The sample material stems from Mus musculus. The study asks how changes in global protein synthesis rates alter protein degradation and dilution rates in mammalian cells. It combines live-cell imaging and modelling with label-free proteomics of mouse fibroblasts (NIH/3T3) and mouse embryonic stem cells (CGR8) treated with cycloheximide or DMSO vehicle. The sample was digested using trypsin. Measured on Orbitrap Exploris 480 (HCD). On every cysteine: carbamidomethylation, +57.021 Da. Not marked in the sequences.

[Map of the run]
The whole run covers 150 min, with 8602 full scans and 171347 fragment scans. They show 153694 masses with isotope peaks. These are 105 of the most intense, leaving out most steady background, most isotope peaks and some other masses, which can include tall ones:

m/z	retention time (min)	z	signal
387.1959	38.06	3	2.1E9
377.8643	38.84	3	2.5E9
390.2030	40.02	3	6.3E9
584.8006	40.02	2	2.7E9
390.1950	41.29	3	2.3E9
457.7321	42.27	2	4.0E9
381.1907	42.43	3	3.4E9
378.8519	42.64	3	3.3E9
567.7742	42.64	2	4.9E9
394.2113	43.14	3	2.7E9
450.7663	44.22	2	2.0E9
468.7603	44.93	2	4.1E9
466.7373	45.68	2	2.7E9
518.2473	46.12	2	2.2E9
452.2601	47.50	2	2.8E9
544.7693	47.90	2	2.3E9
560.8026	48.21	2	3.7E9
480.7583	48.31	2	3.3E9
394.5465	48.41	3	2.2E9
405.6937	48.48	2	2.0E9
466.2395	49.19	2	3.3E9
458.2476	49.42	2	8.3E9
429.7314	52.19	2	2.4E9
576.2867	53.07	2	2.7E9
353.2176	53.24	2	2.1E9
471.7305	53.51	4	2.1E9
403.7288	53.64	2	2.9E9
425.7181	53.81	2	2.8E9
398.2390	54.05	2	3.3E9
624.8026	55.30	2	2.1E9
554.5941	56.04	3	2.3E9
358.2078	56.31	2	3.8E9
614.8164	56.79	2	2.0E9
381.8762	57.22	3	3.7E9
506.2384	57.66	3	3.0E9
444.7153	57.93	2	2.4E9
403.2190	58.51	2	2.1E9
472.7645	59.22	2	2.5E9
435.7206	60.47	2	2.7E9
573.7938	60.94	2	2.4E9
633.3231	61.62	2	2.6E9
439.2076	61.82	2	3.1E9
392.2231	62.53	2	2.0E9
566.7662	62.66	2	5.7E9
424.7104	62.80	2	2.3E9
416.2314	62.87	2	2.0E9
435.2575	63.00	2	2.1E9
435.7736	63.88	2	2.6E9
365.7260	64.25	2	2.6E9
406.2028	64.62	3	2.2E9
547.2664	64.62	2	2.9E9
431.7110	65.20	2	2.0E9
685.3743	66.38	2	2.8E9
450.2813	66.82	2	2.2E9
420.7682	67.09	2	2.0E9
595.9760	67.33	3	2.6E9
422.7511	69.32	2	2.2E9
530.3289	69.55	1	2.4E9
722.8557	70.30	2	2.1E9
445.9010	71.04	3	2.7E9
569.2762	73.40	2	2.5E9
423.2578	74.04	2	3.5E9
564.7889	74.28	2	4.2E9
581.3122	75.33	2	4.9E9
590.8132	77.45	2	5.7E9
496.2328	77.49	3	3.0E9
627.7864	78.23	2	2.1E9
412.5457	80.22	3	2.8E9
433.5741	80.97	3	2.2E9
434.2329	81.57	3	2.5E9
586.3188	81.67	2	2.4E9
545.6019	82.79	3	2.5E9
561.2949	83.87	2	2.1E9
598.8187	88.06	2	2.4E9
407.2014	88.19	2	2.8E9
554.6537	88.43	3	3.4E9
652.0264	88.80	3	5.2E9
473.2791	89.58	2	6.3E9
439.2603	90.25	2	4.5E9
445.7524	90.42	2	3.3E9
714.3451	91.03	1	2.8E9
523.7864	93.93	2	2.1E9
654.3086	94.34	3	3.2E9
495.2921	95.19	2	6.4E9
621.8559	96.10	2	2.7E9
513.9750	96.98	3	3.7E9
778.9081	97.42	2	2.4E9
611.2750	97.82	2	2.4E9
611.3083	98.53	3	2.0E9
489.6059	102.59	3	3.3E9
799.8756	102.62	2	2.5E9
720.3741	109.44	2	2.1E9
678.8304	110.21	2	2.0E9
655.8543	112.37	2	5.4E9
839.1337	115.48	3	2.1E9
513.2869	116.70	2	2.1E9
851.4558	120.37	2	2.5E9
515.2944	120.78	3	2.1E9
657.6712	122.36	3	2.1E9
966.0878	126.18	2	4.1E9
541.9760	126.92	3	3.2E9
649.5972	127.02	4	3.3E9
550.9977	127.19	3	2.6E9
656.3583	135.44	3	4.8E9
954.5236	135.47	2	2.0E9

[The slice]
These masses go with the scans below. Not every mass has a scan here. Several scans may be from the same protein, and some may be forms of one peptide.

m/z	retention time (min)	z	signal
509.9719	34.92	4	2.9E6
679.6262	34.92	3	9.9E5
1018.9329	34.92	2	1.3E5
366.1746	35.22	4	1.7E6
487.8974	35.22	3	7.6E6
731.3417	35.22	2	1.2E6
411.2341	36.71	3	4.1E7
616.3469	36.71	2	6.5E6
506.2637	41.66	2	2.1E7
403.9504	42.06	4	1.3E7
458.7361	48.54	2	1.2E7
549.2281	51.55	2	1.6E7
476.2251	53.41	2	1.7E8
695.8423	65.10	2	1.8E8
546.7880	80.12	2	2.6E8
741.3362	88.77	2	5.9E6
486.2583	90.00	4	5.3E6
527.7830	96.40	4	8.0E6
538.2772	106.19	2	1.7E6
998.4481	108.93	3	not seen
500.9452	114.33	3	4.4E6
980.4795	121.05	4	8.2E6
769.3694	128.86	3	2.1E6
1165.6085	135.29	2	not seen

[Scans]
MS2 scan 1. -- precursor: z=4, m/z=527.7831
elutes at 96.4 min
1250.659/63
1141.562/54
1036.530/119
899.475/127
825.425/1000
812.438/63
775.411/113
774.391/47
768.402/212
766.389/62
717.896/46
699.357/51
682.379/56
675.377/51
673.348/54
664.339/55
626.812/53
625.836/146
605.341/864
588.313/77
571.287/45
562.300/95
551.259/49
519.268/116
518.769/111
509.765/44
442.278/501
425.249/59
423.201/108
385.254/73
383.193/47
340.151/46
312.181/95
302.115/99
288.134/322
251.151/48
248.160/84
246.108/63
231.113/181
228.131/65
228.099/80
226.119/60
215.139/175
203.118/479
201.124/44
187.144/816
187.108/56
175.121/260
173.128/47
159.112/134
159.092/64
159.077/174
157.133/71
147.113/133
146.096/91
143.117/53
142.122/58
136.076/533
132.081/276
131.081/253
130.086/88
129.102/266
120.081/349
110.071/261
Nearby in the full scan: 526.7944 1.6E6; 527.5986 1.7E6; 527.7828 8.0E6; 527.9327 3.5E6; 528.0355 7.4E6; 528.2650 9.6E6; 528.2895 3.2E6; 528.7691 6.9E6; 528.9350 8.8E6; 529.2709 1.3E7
Matched peaks:
147.113  y1 +K
248.160  y2 +T
562.300  y4 +WQ
675.377  y5 +L
812.438  y6 +H
899.475  y7 +S
1036.530  y8 +H
518.769  y8++
1250.659  y10 +TI
625.836  y10++
682.379  y11++ +I
717.896  y12++ +A
775.411  y13++ +D
215.139  b2 +TL
129.102  y1-H2O
130.086  y1-NH3
509.765  y8-H2O++
187.144  a2
228.099  SAS-H2O internal
246.108  SAS internal
110.071  immonium H
159.092  immonium W
519.268  y8++ isotope
Best candidate: TLSASVDAITIHSHLWQTK
Posterior probability: 99%

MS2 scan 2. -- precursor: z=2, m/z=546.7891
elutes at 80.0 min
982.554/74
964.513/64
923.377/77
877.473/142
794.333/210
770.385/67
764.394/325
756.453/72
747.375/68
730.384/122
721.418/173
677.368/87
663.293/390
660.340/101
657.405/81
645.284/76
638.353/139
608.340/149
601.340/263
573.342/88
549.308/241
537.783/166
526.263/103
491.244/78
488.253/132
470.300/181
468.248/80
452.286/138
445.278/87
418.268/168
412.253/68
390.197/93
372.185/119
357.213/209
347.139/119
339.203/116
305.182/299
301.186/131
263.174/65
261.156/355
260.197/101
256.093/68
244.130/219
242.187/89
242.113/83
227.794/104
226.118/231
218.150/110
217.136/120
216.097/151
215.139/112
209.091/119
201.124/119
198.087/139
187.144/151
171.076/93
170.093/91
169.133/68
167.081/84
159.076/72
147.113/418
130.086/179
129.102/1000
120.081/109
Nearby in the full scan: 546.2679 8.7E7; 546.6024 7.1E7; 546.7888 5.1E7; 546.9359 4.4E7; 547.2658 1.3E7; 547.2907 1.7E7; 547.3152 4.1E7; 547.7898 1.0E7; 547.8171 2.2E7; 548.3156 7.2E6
Matched peaks:
147.113  y1 +K
218.150  y2 +A
305.182  y3 +S
418.268  y4 +L
549.308  y5 +M
677.368  y6 +Q
764.394  y7 +S
877.473  y8 +L
964.513  y9 +S
216.097  b2 +QS
129.102  y1-H2O
130.086  y1-NH3
201.124  y2-NH3
660.340  y6-NH3
747.375  y7-NH3
198.087  b2-H2O
526.263  b5-H2O
770.385  b7-H2O
301.186  a3
537.783  precursor-H2O++
347.139  SQM internal
Best candidate: QSLSQMLSAK
Posterior probability: 99%
Looks chimeric with: IDKLMIEMDGTENK, 3+, precursor 546.27. Ions: y2 261.156, b3 357.213, y3 390.197, b4 470.300, y4 491.244, b5 601.340, y6 663.293, y7 794.333, y8 923.377

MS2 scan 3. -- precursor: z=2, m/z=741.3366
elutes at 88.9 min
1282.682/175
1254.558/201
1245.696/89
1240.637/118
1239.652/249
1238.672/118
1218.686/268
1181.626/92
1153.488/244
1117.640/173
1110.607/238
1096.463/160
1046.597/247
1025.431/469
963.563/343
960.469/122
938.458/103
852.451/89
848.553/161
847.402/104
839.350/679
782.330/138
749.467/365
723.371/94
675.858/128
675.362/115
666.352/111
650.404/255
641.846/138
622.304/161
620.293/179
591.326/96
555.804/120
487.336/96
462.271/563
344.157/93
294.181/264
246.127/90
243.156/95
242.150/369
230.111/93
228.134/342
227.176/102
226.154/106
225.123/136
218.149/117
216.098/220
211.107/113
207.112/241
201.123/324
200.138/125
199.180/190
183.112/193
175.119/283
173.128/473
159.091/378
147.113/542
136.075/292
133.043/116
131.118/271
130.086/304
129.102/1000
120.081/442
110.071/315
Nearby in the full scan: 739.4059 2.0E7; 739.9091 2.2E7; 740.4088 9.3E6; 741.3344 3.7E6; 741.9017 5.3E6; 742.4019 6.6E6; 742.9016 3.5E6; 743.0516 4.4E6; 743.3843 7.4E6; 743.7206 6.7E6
Matched peaks:
147.113  y1 +K
218.149  y2 +A
462.271  y4 +PF
622.304  y5 +C
782.330  y6 +C
839.350  y7 +G
1025.431  y8 +W
1096.463  y9 +A
1153.488  y10 +G
228.134  b2 +LN
129.102  y1-H2O
130.086  y1-NH3
201.123  y2-NH3
211.107  b2-NH3
200.138  a2
230.111  TGA internal
344.157  NTGA internal
120.081  immonium F
133.043  immonium C(cam)
159.091  immonium W
Best candidate: LNTGAWGCCPFAK
Posterior probability: 99%
Looks chimeric with: TVTAM[Oxidation]DVVYALKR, 2+, precursor 741.90. Ions: y1 175.119, y4 487.336, y6 749.467, y8 963.563, y10 1181.626, y11 1282.682

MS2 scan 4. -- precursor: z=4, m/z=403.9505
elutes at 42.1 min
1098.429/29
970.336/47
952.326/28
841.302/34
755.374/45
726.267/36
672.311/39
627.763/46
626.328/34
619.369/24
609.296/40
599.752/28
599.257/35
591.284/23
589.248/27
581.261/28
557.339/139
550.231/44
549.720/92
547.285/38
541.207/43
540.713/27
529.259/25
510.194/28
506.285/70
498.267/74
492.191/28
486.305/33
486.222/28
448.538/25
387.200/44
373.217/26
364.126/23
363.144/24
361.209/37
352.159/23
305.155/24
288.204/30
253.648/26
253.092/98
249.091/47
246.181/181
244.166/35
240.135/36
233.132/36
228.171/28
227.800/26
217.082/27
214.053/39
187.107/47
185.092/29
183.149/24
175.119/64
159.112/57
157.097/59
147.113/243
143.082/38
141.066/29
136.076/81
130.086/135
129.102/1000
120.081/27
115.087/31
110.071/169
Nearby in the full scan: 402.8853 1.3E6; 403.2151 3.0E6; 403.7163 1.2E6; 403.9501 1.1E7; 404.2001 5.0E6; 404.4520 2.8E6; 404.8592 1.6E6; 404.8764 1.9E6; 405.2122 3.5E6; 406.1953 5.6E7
Matched peaks:
147.113  y1 +K
246.181  y2 +V
361.209  y3 +D
498.267  y4 +H
626.328  y5 +Q
755.374  y6 +E
486.222  y8++ +SE
672.311  y11++ +KED
448.538  y11+++
129.102  y1-H2O
130.086  y1-NH3
228.171  y2-H2O
609.296  y5-NH3
305.155  y5-NH3++
599.257  y10-H2O++
599.752  y10-NH3++
352.159  HDV internal
510.194  EQHD internal
110.071  immonium H
Best candidate: LGVKEDSEEQHDVK
Posterior probability: 99%

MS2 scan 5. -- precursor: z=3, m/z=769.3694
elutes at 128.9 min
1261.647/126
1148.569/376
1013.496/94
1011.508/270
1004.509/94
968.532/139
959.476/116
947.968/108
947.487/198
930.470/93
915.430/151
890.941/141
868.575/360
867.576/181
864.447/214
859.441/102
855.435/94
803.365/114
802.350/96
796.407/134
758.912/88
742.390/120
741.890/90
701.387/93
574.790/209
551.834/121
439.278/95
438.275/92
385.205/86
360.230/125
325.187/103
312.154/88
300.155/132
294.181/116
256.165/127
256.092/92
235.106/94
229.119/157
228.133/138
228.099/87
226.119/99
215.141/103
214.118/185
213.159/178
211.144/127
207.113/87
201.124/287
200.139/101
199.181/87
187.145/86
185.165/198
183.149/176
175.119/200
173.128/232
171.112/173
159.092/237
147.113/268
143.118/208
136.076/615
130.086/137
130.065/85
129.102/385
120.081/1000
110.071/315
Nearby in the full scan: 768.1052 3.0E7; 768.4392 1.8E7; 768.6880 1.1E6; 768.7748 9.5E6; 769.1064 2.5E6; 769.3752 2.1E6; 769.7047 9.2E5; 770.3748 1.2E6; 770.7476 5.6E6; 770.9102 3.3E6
Matched peaks:
175.119  y1 +R
701.387  y6
864.447  y7 +Y
1011.508  y8 +F
1148.569  y9 +H
574.790  y9++
1261.647  y10 +I
758.912  y13++ +AAL
959.476  y17++
803.365  b15++
256.092  b3-H2O
256.165  ALA internal
110.071  immonium H
120.081  immonium F
136.076  immonium Y
Best candidate: DGTDGCALAALIHFYCPAVVR
Posterior probability: 90%

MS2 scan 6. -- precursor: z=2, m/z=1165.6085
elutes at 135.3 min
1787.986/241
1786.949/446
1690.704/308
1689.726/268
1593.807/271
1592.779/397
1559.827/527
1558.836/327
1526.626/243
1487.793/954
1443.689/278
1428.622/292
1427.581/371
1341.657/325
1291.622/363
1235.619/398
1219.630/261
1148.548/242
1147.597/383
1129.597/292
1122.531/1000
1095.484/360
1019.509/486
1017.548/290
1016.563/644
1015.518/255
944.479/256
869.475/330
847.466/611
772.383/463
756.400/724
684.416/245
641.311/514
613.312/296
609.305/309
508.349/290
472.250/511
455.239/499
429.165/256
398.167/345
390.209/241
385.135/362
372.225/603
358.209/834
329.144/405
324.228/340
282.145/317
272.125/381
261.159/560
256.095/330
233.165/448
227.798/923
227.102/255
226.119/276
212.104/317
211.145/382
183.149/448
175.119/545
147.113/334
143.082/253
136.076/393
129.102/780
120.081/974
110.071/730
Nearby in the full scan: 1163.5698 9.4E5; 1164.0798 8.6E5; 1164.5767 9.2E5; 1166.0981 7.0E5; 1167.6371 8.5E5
Matched peaks:
147.113  y1 +K
609.305  y4 +EFW
1122.531  y9
1235.619  y10 +L
1558.836  y13 +PLL
143.082  b2 +AA
772.383  b8
129.102  y1-H2O
120.081  immonium F
1559.827  y13 isotope
Best candidate: AALDSSNLPLLLPGVEMEFWK
Posterior probability: 90%

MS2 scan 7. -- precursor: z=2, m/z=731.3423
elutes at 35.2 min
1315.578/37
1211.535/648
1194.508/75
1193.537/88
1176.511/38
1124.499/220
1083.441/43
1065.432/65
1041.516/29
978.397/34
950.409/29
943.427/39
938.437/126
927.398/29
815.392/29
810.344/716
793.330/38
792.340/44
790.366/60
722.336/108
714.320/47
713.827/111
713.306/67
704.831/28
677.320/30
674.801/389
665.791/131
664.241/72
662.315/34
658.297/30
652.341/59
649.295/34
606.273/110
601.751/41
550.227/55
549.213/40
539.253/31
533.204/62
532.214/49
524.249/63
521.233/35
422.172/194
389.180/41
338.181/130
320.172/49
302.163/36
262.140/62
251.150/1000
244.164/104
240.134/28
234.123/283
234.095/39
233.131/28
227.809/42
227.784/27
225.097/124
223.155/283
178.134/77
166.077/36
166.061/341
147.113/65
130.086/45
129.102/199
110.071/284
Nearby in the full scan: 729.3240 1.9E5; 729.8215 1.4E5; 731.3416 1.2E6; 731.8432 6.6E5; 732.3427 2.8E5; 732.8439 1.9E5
Matched peaks:
147.113  y1 +K
262.140  y2 +D
422.172  y3 +C
550.227  y4 +Q
810.344  y6 +PY
938.437  y7 +K
1124.499  y9 +GE
1211.535  y10 +S
606.273  y10++
674.801  y11++ +H
251.150  b2 +LH
338.181  b3 +S
524.249  b5 +GE
652.341  b6 +K
1315.578  b11
658.297  b11++
129.102  y1-H2O
130.086  y1-NH3
532.214  y4-H2O
533.204  y4-NH3
792.340  y6-H2O
793.330  y6-NH3
1193.537  y10-H2O
1194.508  y10-NH3
665.791  y11-H2O++
320.172  b3-H2O
649.295  b11-H2O++
223.155  a2
722.336  precursor-H2O++
225.097  HS internal
389.180  PYQ internal
549.213  PYQC internal
664.241  PYQCD internal
110.071  immonium H
Best candidate: LHSGEKPYQCDK
Posterior probability: 99%

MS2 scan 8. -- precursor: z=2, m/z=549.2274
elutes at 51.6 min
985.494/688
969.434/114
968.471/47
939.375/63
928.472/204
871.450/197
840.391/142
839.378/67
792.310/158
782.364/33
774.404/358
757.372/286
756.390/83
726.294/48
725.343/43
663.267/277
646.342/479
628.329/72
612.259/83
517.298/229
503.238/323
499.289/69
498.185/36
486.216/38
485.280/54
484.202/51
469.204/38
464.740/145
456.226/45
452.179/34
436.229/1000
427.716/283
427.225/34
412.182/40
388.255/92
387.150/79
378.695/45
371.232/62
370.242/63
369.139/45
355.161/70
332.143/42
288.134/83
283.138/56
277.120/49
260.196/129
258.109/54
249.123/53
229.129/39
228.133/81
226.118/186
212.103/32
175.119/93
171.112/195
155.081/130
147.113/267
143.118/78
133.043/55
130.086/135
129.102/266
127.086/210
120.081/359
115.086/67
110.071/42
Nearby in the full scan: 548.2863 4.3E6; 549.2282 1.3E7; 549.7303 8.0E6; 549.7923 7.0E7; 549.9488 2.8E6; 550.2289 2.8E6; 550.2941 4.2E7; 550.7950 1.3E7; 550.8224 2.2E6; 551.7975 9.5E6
Matched peaks:
175.119  y1 +R
503.238  y4 +PAC
663.267  y5 +C
332.143  y5++
792.310  y6 +E
939.375  y7 +F
486.216  y4-NH3
288.134  b3-H2O
120.081  immonium F
133.043  immonium C(cam)
Best candidate: GTFECPACR
Posterior probability: 99%

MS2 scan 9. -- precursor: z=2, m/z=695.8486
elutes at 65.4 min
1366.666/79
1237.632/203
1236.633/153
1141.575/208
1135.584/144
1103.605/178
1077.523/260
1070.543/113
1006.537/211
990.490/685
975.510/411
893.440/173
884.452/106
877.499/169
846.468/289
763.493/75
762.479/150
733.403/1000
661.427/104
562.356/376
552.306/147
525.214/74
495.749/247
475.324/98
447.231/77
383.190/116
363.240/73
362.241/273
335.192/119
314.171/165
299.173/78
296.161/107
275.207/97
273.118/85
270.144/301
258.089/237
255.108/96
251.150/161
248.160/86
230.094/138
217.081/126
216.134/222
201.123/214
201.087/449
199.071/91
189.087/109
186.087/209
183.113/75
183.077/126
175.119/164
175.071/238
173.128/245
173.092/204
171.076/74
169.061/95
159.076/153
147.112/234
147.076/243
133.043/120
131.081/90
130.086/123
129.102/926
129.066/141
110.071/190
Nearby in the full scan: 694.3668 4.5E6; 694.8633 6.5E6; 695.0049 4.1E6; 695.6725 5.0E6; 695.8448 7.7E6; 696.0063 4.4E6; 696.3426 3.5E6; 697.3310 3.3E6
Matched peaks:
147.112  y1 +K
248.160  y2 +T
335.192  y3 +S
733.403  y7
893.440  y8 +C
990.490  y9 +P
495.749  y9++
1077.523  y10 +S
201.087  b2 +EA
314.171  b3 +L
129.102  y1-H2O
130.086  y1-NH3
183.077  b2-H2O
296.161  b3-H2O
383.190  b4-H2O
173.092  a2
133.043  immonium C(cam)
Best candidate: EALSPCPSTISTK
Posterior probability: 99%

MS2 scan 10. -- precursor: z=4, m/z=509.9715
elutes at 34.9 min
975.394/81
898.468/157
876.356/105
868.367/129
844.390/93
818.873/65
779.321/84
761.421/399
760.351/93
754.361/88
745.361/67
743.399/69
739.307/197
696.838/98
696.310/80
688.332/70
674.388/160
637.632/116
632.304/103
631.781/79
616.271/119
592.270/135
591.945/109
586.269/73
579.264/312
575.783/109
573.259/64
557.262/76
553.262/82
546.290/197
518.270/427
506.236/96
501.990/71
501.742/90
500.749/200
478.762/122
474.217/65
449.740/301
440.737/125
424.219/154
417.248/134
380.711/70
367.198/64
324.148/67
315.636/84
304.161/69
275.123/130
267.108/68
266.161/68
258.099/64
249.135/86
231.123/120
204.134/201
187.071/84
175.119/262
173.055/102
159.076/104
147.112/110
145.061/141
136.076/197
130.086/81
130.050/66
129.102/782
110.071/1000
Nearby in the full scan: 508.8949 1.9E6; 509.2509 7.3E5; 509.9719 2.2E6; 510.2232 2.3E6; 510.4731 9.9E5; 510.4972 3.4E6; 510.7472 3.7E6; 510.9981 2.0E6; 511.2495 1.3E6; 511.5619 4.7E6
Matched peaks:
147.112  y1 +K
204.134  y2 +G
367.198  y3 +Y
424.219  y4 +G
553.262  y5 +E
868.367  y8 +EGE
631.781  y11++ +HEK
696.310  y12++ +E
760.351  y13++ +K
579.264  y15+++ +SE
173.055  b2 +DG
129.102  y1-H2O
130.086  y1-NH3
145.061  a2
474.217  ESEK internal
110.071  immonium H
136.076  immonium Y
Best candidate: DGESEKEHEKEGEEGYGK
Posterior probability: 99%

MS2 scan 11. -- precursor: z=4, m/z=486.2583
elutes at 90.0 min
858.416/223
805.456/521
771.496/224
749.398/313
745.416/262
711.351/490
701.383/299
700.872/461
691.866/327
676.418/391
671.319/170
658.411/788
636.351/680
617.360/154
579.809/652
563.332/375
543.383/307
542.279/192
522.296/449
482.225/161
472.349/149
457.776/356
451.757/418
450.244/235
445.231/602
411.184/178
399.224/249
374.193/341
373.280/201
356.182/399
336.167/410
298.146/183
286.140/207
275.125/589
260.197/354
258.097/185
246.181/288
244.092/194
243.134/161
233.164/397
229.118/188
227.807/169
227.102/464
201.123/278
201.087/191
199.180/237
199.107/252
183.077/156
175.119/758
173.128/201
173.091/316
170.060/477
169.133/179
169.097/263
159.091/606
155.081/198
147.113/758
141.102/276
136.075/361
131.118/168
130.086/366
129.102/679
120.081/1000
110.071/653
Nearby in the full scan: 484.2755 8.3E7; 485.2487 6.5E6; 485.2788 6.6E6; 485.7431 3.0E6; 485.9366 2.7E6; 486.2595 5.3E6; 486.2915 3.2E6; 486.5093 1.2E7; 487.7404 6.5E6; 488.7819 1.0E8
Matched peaks:
175.119  y1 +R
457.776  y7++
522.296  y8++ +E
579.809  y9++ +D
636.351  y10++ +L
700.872  y11++ +E
749.398  y12++ +P
275.125  b2 +HH
374.193  b3 +V
445.231  b4 +A
542.279  b5 +P
671.319  b6 +E
336.167  b6++
691.866  y11-H2O++
356.182  b3-H2O
110.071  immonium H
Best candidate: HHVAPELDELRLELDR
Posterior probability: 99%

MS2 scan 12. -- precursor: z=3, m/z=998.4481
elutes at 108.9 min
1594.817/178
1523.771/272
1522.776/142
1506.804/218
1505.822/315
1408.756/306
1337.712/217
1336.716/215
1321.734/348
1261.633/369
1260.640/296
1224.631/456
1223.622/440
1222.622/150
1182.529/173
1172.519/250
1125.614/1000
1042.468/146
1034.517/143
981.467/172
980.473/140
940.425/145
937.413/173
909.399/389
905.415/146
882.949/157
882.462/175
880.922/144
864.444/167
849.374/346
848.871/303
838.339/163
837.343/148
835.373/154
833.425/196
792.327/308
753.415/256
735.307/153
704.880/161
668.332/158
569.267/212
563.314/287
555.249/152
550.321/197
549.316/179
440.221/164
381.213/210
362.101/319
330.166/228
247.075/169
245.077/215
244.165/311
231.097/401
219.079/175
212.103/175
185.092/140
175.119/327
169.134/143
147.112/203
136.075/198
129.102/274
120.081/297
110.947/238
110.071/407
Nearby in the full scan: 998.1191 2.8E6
Matched peaks:
147.112  y1 +K
569.267  y4 +YQM
909.399  y7 +PEN
1182.529  y9 +CL
440.221  b4
555.249  b5 +D
668.332  b6 +L
1172.519  b10
735.307  b12++ +HC
792.327  b13++ +N
848.871  b14++ +L
905.415  b15++ +L
129.102  y1-H2O
212.103  b4-NH3++
110.071  immonium H
136.075  immonium Y
849.374  b14++ isotope
Best candidate: ARPDDLMNMQHCNLLCLPENYQMK as its M+2 isotope
Posterior probability: 90%

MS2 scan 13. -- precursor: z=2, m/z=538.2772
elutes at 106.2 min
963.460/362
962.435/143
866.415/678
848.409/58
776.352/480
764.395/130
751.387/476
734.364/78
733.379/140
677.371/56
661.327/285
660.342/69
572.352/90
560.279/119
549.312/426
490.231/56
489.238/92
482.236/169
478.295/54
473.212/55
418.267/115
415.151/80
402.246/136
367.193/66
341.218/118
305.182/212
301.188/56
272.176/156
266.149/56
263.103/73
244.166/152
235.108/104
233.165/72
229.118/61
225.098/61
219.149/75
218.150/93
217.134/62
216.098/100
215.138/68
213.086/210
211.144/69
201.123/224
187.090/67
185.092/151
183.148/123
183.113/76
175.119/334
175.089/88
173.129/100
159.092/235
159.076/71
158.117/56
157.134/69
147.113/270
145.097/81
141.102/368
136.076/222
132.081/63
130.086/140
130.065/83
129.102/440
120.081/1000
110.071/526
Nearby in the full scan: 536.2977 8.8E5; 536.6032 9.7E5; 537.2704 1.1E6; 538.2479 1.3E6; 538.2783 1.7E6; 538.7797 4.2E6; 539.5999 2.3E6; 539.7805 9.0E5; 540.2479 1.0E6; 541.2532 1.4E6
Compared with scan 2, the neutral mass is about 17.02 Da lighter. Recurring here: scan 2's y1, y2, y3, y4, y5, y6 and y7.
Matched peaks:
147.113  y1 +K
218.150  y2 +A
305.182  y3 +S
418.267  y4 +L
549.312  y5 +M
677.371  y6 +Q
764.395  y7 +S
129.102  y1-H2O
130.086  y1-NH3
201.123  y2-NH3
266.149  y5-H2O++
660.342  y6-NH3
Best candidate: [Gln->pyro-Glu]-QSLSQMLSAK
Posterior probability: 99%

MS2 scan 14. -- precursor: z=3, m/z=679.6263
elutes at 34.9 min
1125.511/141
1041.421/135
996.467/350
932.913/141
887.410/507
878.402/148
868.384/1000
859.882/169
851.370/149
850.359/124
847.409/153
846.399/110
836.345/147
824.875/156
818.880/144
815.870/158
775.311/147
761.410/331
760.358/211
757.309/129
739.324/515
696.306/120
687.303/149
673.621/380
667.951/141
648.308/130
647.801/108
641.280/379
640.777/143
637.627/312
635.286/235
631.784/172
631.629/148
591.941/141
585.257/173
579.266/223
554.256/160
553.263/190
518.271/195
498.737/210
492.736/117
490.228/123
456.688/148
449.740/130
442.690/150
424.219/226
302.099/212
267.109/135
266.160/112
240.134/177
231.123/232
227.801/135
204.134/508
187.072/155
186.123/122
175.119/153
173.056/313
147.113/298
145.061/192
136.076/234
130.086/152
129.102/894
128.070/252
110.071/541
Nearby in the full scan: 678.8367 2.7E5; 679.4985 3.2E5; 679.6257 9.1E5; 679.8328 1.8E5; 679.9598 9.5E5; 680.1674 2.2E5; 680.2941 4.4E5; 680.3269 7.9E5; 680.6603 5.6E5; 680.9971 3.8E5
The same neutral mass as scan 10, at another charge and at about the same time. Recurring here: scan 10's y1, y2, y4, y5, y11++, y12++, y13++ and y15+++.
Matched peaks:
147.113  y1 +K
204.134  y2 +G
424.219  y4 +GY
553.263  y5 +E
739.324  y7 +GE
996.467  y9 +KE
498.737  y9++
1125.511  y10 +E
631.784  y11++ +H
696.306  y12++ +E
760.358  y13++ +K
824.875  y14++ +E
579.266  y15+++ +S
932.913  y16++ +E
173.056  b2 +DG
302.099  b3 +E
775.311  b7
456.688  b8++ +H
1041.421  b9 +E
585.257  b10++ +K
129.102  y1-H2O
130.086  y1-NH3
186.123  y2-H2O
850.359  y8-H2O
490.228  y9-NH3++
554.256  y10-H2O++
687.303  y12-H2O++
815.870  y14-H2O++
859.882  y15-NH3++
757.309  b7-H2O
640.777  b11-H2O++
145.061  a2
673.621  precursor-H2O+++
187.072  GE internal
267.109  EH internal
110.071  immonium H
136.076  immonium Y
Best candidate: DGESEKEHEKEGEEGYGK
Posterior probability: 99%

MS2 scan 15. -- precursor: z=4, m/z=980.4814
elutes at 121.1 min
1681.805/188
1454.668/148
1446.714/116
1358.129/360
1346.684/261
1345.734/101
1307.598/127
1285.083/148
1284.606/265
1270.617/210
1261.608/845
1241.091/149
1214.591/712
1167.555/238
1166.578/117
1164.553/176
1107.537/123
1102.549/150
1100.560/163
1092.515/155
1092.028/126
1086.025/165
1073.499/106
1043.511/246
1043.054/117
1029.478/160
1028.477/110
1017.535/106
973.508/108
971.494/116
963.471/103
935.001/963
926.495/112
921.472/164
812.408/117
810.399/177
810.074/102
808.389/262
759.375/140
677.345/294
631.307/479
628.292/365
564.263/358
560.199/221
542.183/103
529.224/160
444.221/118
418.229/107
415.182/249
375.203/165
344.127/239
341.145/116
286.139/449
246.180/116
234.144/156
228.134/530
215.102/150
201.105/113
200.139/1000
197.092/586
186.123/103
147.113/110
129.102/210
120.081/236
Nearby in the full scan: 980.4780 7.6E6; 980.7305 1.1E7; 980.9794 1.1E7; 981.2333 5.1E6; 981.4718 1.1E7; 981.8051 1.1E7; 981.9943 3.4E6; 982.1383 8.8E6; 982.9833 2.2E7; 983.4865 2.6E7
Matched peaks:
147.113  y1 +K
246.180  y2 +V
418.229  y4 +GD
1345.734  y12
935.001  y17++
1100.560  y20++ +DSE
1214.591  y22++ +PM
810.074  y22+++
215.102  b2 +[Acetyl]-TA
286.139  b3 +A
415.182  b4 +E
529.224  b5 +N
628.292  b6 +V
129.102  y1-H2O
201.105  y4-NH3++
926.495  y17-NH3++
1092.028  y20-NH3++
197.092  b2-H2O
344.127  PMD internal
560.199  PMDSE internal
Best candidate: [Acetyl]-TAAENVCYTLINVPMDSEPPSEISLKNDLEKGDVK
Posterior probability: 90%
Looks chimeric with: NIFSFYLNRDPEGQPGGELMLGGTDSK, 3+, precursor 981.47. Ions: b2 228.134, y2 234.144, b3 375.203, y6 564.263, y7 677.345, y8 808.389, y9 921.472, y11 1107.537, y12 1164.553, y13 1261.608, b10 1270.617, b14 1681.805

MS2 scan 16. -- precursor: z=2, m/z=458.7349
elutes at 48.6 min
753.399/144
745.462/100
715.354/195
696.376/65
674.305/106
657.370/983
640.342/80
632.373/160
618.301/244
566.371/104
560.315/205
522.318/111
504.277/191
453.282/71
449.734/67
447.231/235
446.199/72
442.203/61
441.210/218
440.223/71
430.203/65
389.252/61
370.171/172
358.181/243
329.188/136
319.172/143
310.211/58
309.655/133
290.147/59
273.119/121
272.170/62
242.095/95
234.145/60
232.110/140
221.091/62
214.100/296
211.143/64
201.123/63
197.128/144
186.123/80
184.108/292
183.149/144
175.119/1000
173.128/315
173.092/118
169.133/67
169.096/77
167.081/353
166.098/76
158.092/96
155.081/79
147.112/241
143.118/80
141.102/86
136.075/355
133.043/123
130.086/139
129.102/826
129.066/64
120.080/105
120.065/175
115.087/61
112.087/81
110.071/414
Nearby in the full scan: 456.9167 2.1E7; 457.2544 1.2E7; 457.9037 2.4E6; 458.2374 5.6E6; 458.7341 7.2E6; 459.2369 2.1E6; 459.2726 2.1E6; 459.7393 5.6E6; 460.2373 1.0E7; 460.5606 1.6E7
Matched peaks:
175.119  y1 +R
319.172  y3 +GS
447.231  y4 +Q
560.315  y5 +L
657.370  y6 +P
329.188  y6++
158.092  y1-NH3
430.203  y4-NH3
640.342  y6-NH3
242.095  b2-H2O
232.110  a2
449.734  precursor-H2O++
273.119  QGS internal
112.087  immonium R-NH3
Best candidate: QMPLQGSR
Posterior probability: 99%

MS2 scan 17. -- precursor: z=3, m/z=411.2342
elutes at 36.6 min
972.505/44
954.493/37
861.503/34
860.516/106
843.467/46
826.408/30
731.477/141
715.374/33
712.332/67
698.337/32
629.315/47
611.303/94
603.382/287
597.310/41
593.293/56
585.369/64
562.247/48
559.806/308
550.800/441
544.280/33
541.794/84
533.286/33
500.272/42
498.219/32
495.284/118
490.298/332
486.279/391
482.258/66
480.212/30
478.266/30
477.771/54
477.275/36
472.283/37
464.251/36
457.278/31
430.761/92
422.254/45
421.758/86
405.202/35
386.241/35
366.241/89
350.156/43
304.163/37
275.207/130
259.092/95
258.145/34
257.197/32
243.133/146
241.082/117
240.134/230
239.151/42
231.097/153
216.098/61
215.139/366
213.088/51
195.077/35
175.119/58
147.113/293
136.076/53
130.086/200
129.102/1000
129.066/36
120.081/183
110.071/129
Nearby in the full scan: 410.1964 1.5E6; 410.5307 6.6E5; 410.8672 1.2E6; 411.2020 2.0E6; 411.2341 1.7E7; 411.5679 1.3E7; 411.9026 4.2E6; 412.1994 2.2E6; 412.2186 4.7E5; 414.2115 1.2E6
Matched peaks:
147.113  y1 +K
275.207  y2 +K
490.298  y4 +SQ
603.382  y5 +L
731.477  y6 +K
366.241  y6++
860.516  y7 +E
430.761  y7++
495.284  y8++ +E
559.806  y9++ +E
243.133  b2 +LE
629.315  b5 +EEK
129.102  y1-H2O
130.086  y1-NH3
257.197  y2-H2O
386.241  y3-NH3
472.283  y4-H2O
585.369  y5-H2O
421.758  y7-H2O++
422.254  y7-NH3++
486.279  y8-H2O++
550.800  y9-H2O++
611.303  b5-H2O
215.139  a2
216.098  SQ internal
231.097  EE-CO internal
240.134  EK-H2O internal
241.082  EE-H2O internal
258.145  EK internal
259.092  EE internal
457.278  KLSQ internal
500.272  EEKL internal
Best candidate: LEEEKLSQKK
Posterior probability: 99%

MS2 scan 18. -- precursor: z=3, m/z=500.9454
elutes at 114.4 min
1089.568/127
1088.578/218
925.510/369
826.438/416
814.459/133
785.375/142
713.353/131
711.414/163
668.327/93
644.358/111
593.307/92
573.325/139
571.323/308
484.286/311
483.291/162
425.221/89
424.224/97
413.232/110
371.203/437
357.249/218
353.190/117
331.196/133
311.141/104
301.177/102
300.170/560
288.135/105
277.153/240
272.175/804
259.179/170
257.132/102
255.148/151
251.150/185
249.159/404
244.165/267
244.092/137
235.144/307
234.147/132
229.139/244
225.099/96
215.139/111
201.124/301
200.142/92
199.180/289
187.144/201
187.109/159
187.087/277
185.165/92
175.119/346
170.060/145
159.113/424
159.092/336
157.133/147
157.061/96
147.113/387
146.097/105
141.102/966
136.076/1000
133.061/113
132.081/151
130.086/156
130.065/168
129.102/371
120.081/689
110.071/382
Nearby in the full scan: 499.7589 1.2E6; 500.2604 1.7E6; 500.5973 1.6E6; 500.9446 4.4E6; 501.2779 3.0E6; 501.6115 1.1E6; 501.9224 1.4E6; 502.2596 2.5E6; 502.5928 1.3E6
Matched peaks:
147.113  y1 +K
234.147  y2 +S
371.203  y3 +H
484.286  y4 +L
711.414  y6 +NI
826.438  y7 +D
925.510  y8 +V
1088.578  y9 +Y
300.170  b2 +LW
129.102  y1-H2O
130.086  y1-NH3
353.190  y3-H2O
272.175  a2
110.071  immonium H
136.076  immonium Y
159.092  immonium W
Best candidate: LWIYVDNILHSK
Posterior probability: 98%

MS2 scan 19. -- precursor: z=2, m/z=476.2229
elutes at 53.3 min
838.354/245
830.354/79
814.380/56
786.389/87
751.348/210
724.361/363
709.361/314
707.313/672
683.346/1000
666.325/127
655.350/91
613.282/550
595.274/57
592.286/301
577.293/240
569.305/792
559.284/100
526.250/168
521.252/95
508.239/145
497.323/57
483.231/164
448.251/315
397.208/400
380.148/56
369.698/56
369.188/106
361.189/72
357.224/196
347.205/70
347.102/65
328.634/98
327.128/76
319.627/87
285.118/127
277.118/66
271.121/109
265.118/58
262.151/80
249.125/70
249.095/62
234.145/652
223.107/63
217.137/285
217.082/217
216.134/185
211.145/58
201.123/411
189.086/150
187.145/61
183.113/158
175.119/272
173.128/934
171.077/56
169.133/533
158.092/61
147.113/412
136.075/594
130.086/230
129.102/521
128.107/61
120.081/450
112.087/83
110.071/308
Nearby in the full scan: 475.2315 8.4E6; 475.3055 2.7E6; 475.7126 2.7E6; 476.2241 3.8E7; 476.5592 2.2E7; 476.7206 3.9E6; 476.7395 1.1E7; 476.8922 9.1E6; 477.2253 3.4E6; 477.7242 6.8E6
Matched peaks:
175.119  y1 +R
262.151  y2 +S
521.252  y4 +CV
592.286  y5 +A
707.313  y6 +D
838.354  y7 +M
158.092  y1-NH3
217.137  a2
112.087  immonium R-NH3
Best candidate: LMDACVSR
Posterior probability: 90%

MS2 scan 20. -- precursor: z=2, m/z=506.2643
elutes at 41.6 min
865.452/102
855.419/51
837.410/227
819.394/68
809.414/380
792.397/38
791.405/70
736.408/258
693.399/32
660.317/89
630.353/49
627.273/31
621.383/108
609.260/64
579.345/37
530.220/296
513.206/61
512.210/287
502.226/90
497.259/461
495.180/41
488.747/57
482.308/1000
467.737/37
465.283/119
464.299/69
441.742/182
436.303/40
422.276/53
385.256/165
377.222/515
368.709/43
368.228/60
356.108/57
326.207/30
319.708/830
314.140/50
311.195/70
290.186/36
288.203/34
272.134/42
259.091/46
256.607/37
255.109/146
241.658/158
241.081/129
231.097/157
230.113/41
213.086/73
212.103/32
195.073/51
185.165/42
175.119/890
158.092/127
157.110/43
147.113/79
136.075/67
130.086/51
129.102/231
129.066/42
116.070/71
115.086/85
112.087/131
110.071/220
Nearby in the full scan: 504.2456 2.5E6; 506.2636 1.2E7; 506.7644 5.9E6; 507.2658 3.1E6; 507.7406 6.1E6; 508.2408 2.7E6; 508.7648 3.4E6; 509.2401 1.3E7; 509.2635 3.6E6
Matched peaks:
175.119  y1 +R
288.203  y2 +L
385.256  y3 +P
482.308  y4 +P
241.658  y4++
319.708  y5++ +R
377.222  y6++ +D
441.742  y7++ +E
259.091  b2 +EE
530.220  b4 +DR
627.273  b5 +P
314.140  b5++
837.410  b7 +PL
157.110  y1-H2O
158.092  y1-NH3
368.228  y3-NH3
464.299  y4-H2O
465.283  y4-NH3
621.383  y5-NH3
311.195  y5-NH3++
736.408  y6-NH3
368.709  y6-NH3++
865.452  y7-NH3
241.081  b2-H2O
356.108  b3-H2O
512.210  b4-H2O
256.607  b4-H2O++
609.260  b5-H2O
819.394  b7-H2O
231.097  a2
502.226  a4
809.414  a7
497.259  precursor-H2O++
272.134  DR internal
112.087  immonium R-NH3
Best candidate: EEDRPPLR
Posterior probability: 99%

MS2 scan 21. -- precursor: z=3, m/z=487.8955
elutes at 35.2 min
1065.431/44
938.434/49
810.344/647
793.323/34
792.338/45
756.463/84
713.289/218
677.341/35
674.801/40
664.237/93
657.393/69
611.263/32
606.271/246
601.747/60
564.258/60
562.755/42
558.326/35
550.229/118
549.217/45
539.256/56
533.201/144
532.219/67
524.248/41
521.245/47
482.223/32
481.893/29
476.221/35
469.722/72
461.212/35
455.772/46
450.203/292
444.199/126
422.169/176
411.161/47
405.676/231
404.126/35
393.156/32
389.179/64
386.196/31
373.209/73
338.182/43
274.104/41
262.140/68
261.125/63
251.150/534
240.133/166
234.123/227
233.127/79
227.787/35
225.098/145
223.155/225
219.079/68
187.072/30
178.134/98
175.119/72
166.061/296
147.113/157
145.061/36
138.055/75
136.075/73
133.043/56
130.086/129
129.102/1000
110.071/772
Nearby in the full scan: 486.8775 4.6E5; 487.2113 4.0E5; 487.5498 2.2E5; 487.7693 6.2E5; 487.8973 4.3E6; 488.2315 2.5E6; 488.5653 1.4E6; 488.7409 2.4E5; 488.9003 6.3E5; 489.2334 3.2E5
The same neutral mass as scan 7, at another charge and at about the same time. Recurring here: scan 7's y1, y2, y3, y4, y6, y7, y10++ and y11++.
Matched peaks:
147.113  y1 +K
262.140  y2 +D
422.169  y3 +C
550.229  y4 +Q
713.289  y5 +Y
810.344  y6 +P
405.676  y6++
938.434  y7 +K
469.722  y7++
562.755  y9++ +GE
606.271  y10++ +S
674.801  y11++ +H
450.203  y11+++
251.150  b2 +LH
338.182  b3 +S
524.248  b5 +GE
129.102  y1-H2O
130.086  y1-NH3
532.219  y4-H2O
533.201  y4-NH3
792.338  y6-H2O
793.323  y6-NH3
461.212  y7-NH3++
223.155  a2
481.893  precursor-H2O+++
482.223  precursor-NH3+++
145.061  SG internal
187.072  GE internal
225.098  HS internal
233.127  PY-CO internal
261.125  PY internal
274.104  SGE internal
389.179  PYQ internal
411.161  HSGE internal
664.237  PYQCD internal
110.071  immonium H
133.043  immonium C(cam)
136.075  immonium Y
Best candidate: LHSGEKPYQCDK
Posterior probability: 99%

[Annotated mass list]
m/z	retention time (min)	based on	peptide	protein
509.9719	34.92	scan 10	DGESEKEHEKEGEEGYGK	Zeb2
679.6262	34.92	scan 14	DGESEKEHEKEGEEGYGK	Zeb2
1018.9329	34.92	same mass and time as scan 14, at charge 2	DGESEKEHEKEGEEGYGK	Zeb2
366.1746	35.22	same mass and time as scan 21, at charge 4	LHSGEKPYQCDK	Zeb2 (or a close relative)
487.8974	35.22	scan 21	LHSGEKPYQCDK	Zeb2 (or a close relative)
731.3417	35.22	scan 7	LHSGEKPYQCDK	Zeb2 (or a close relative)
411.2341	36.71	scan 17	LEEEKLSQKK	Copb1
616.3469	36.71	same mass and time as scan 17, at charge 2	LEEEKLSQKK	Copb1
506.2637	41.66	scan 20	EEDRPPLR	Copb1
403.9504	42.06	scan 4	LGVKEDSEEQHDVK	Rhox5
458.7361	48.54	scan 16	QMPLQGSR	Rhox5
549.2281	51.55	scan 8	GTFECPACR	Rhox5
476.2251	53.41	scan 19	LMDACVSR	Rhox5
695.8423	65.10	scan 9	EALSPCPSTISTK	Camsap2
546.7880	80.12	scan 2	QSLSQMLSAK	Copb1
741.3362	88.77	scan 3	LNTGAWGCCPFAK	Grn
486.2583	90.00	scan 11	HHVAPELDELRLELDR	Rilpl1
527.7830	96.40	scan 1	TLSASVDAITIHSHLWQTK	Camsap2
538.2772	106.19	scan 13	[Gln->pyro-Glu]-QSLSQMLSAK	Copb1
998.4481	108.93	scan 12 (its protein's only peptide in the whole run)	ARPDDLMNMQHCNLLCLPENYQMK as its M+2 isotope	Naa11 (rests on one peptide)
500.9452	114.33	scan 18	LWIYVDNILHSK	Urb2
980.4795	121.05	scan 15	[Acetyl]-TAAENVCYTLINVPMDSEPPSEISLKNDLEKGDVK	Copb1
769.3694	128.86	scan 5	DGTDGCALAALIHFYCPAVVR	Camsap2
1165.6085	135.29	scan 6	AALDSSNLPLLLPGVEMEFWK	Urb2

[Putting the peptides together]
- Scans 1, 5 and 9: 3 peptides of Calmodulin-regulated spectrin-associated protein 2 (Camsap2, Q8C1B1). These scans cover residues 240-260, 644-656 and 1430-1448 of its 1461 residues.
- Scans 2, 13, 15, 17 and 20: 4 peptides of Coatomer subunit beta (Copb1, Q9JIF7). These scans cover residues 2-36, 536-543 and 637-656 of its 953 residues.
- Scans 4, 8, 16 and 19: 4 peptides of Homeobox protein Rhox5 (Rhox5, P52651). These scans cover residues 16-29, 116-123, 152-159 and 187-195 of its 210 residues.
- Scans 6 and 18: 2 peptides of URB2 ribosome biogenesis 2 homolog (S. cerevisiae) (Urb2, E9Q7L1). These scans cover residues 70-81 and 637-657 of its 1524 residues.
- Scans 7, 10, 14 and 21: 2 peptides of Zinc finger E-box-binding homeobox 2 (Zeb2, Q9R0G7). These scans cover residues 1048-1059 and 1133-1150 of its 1215 residues. 1 of the peptides could also come from a close relative.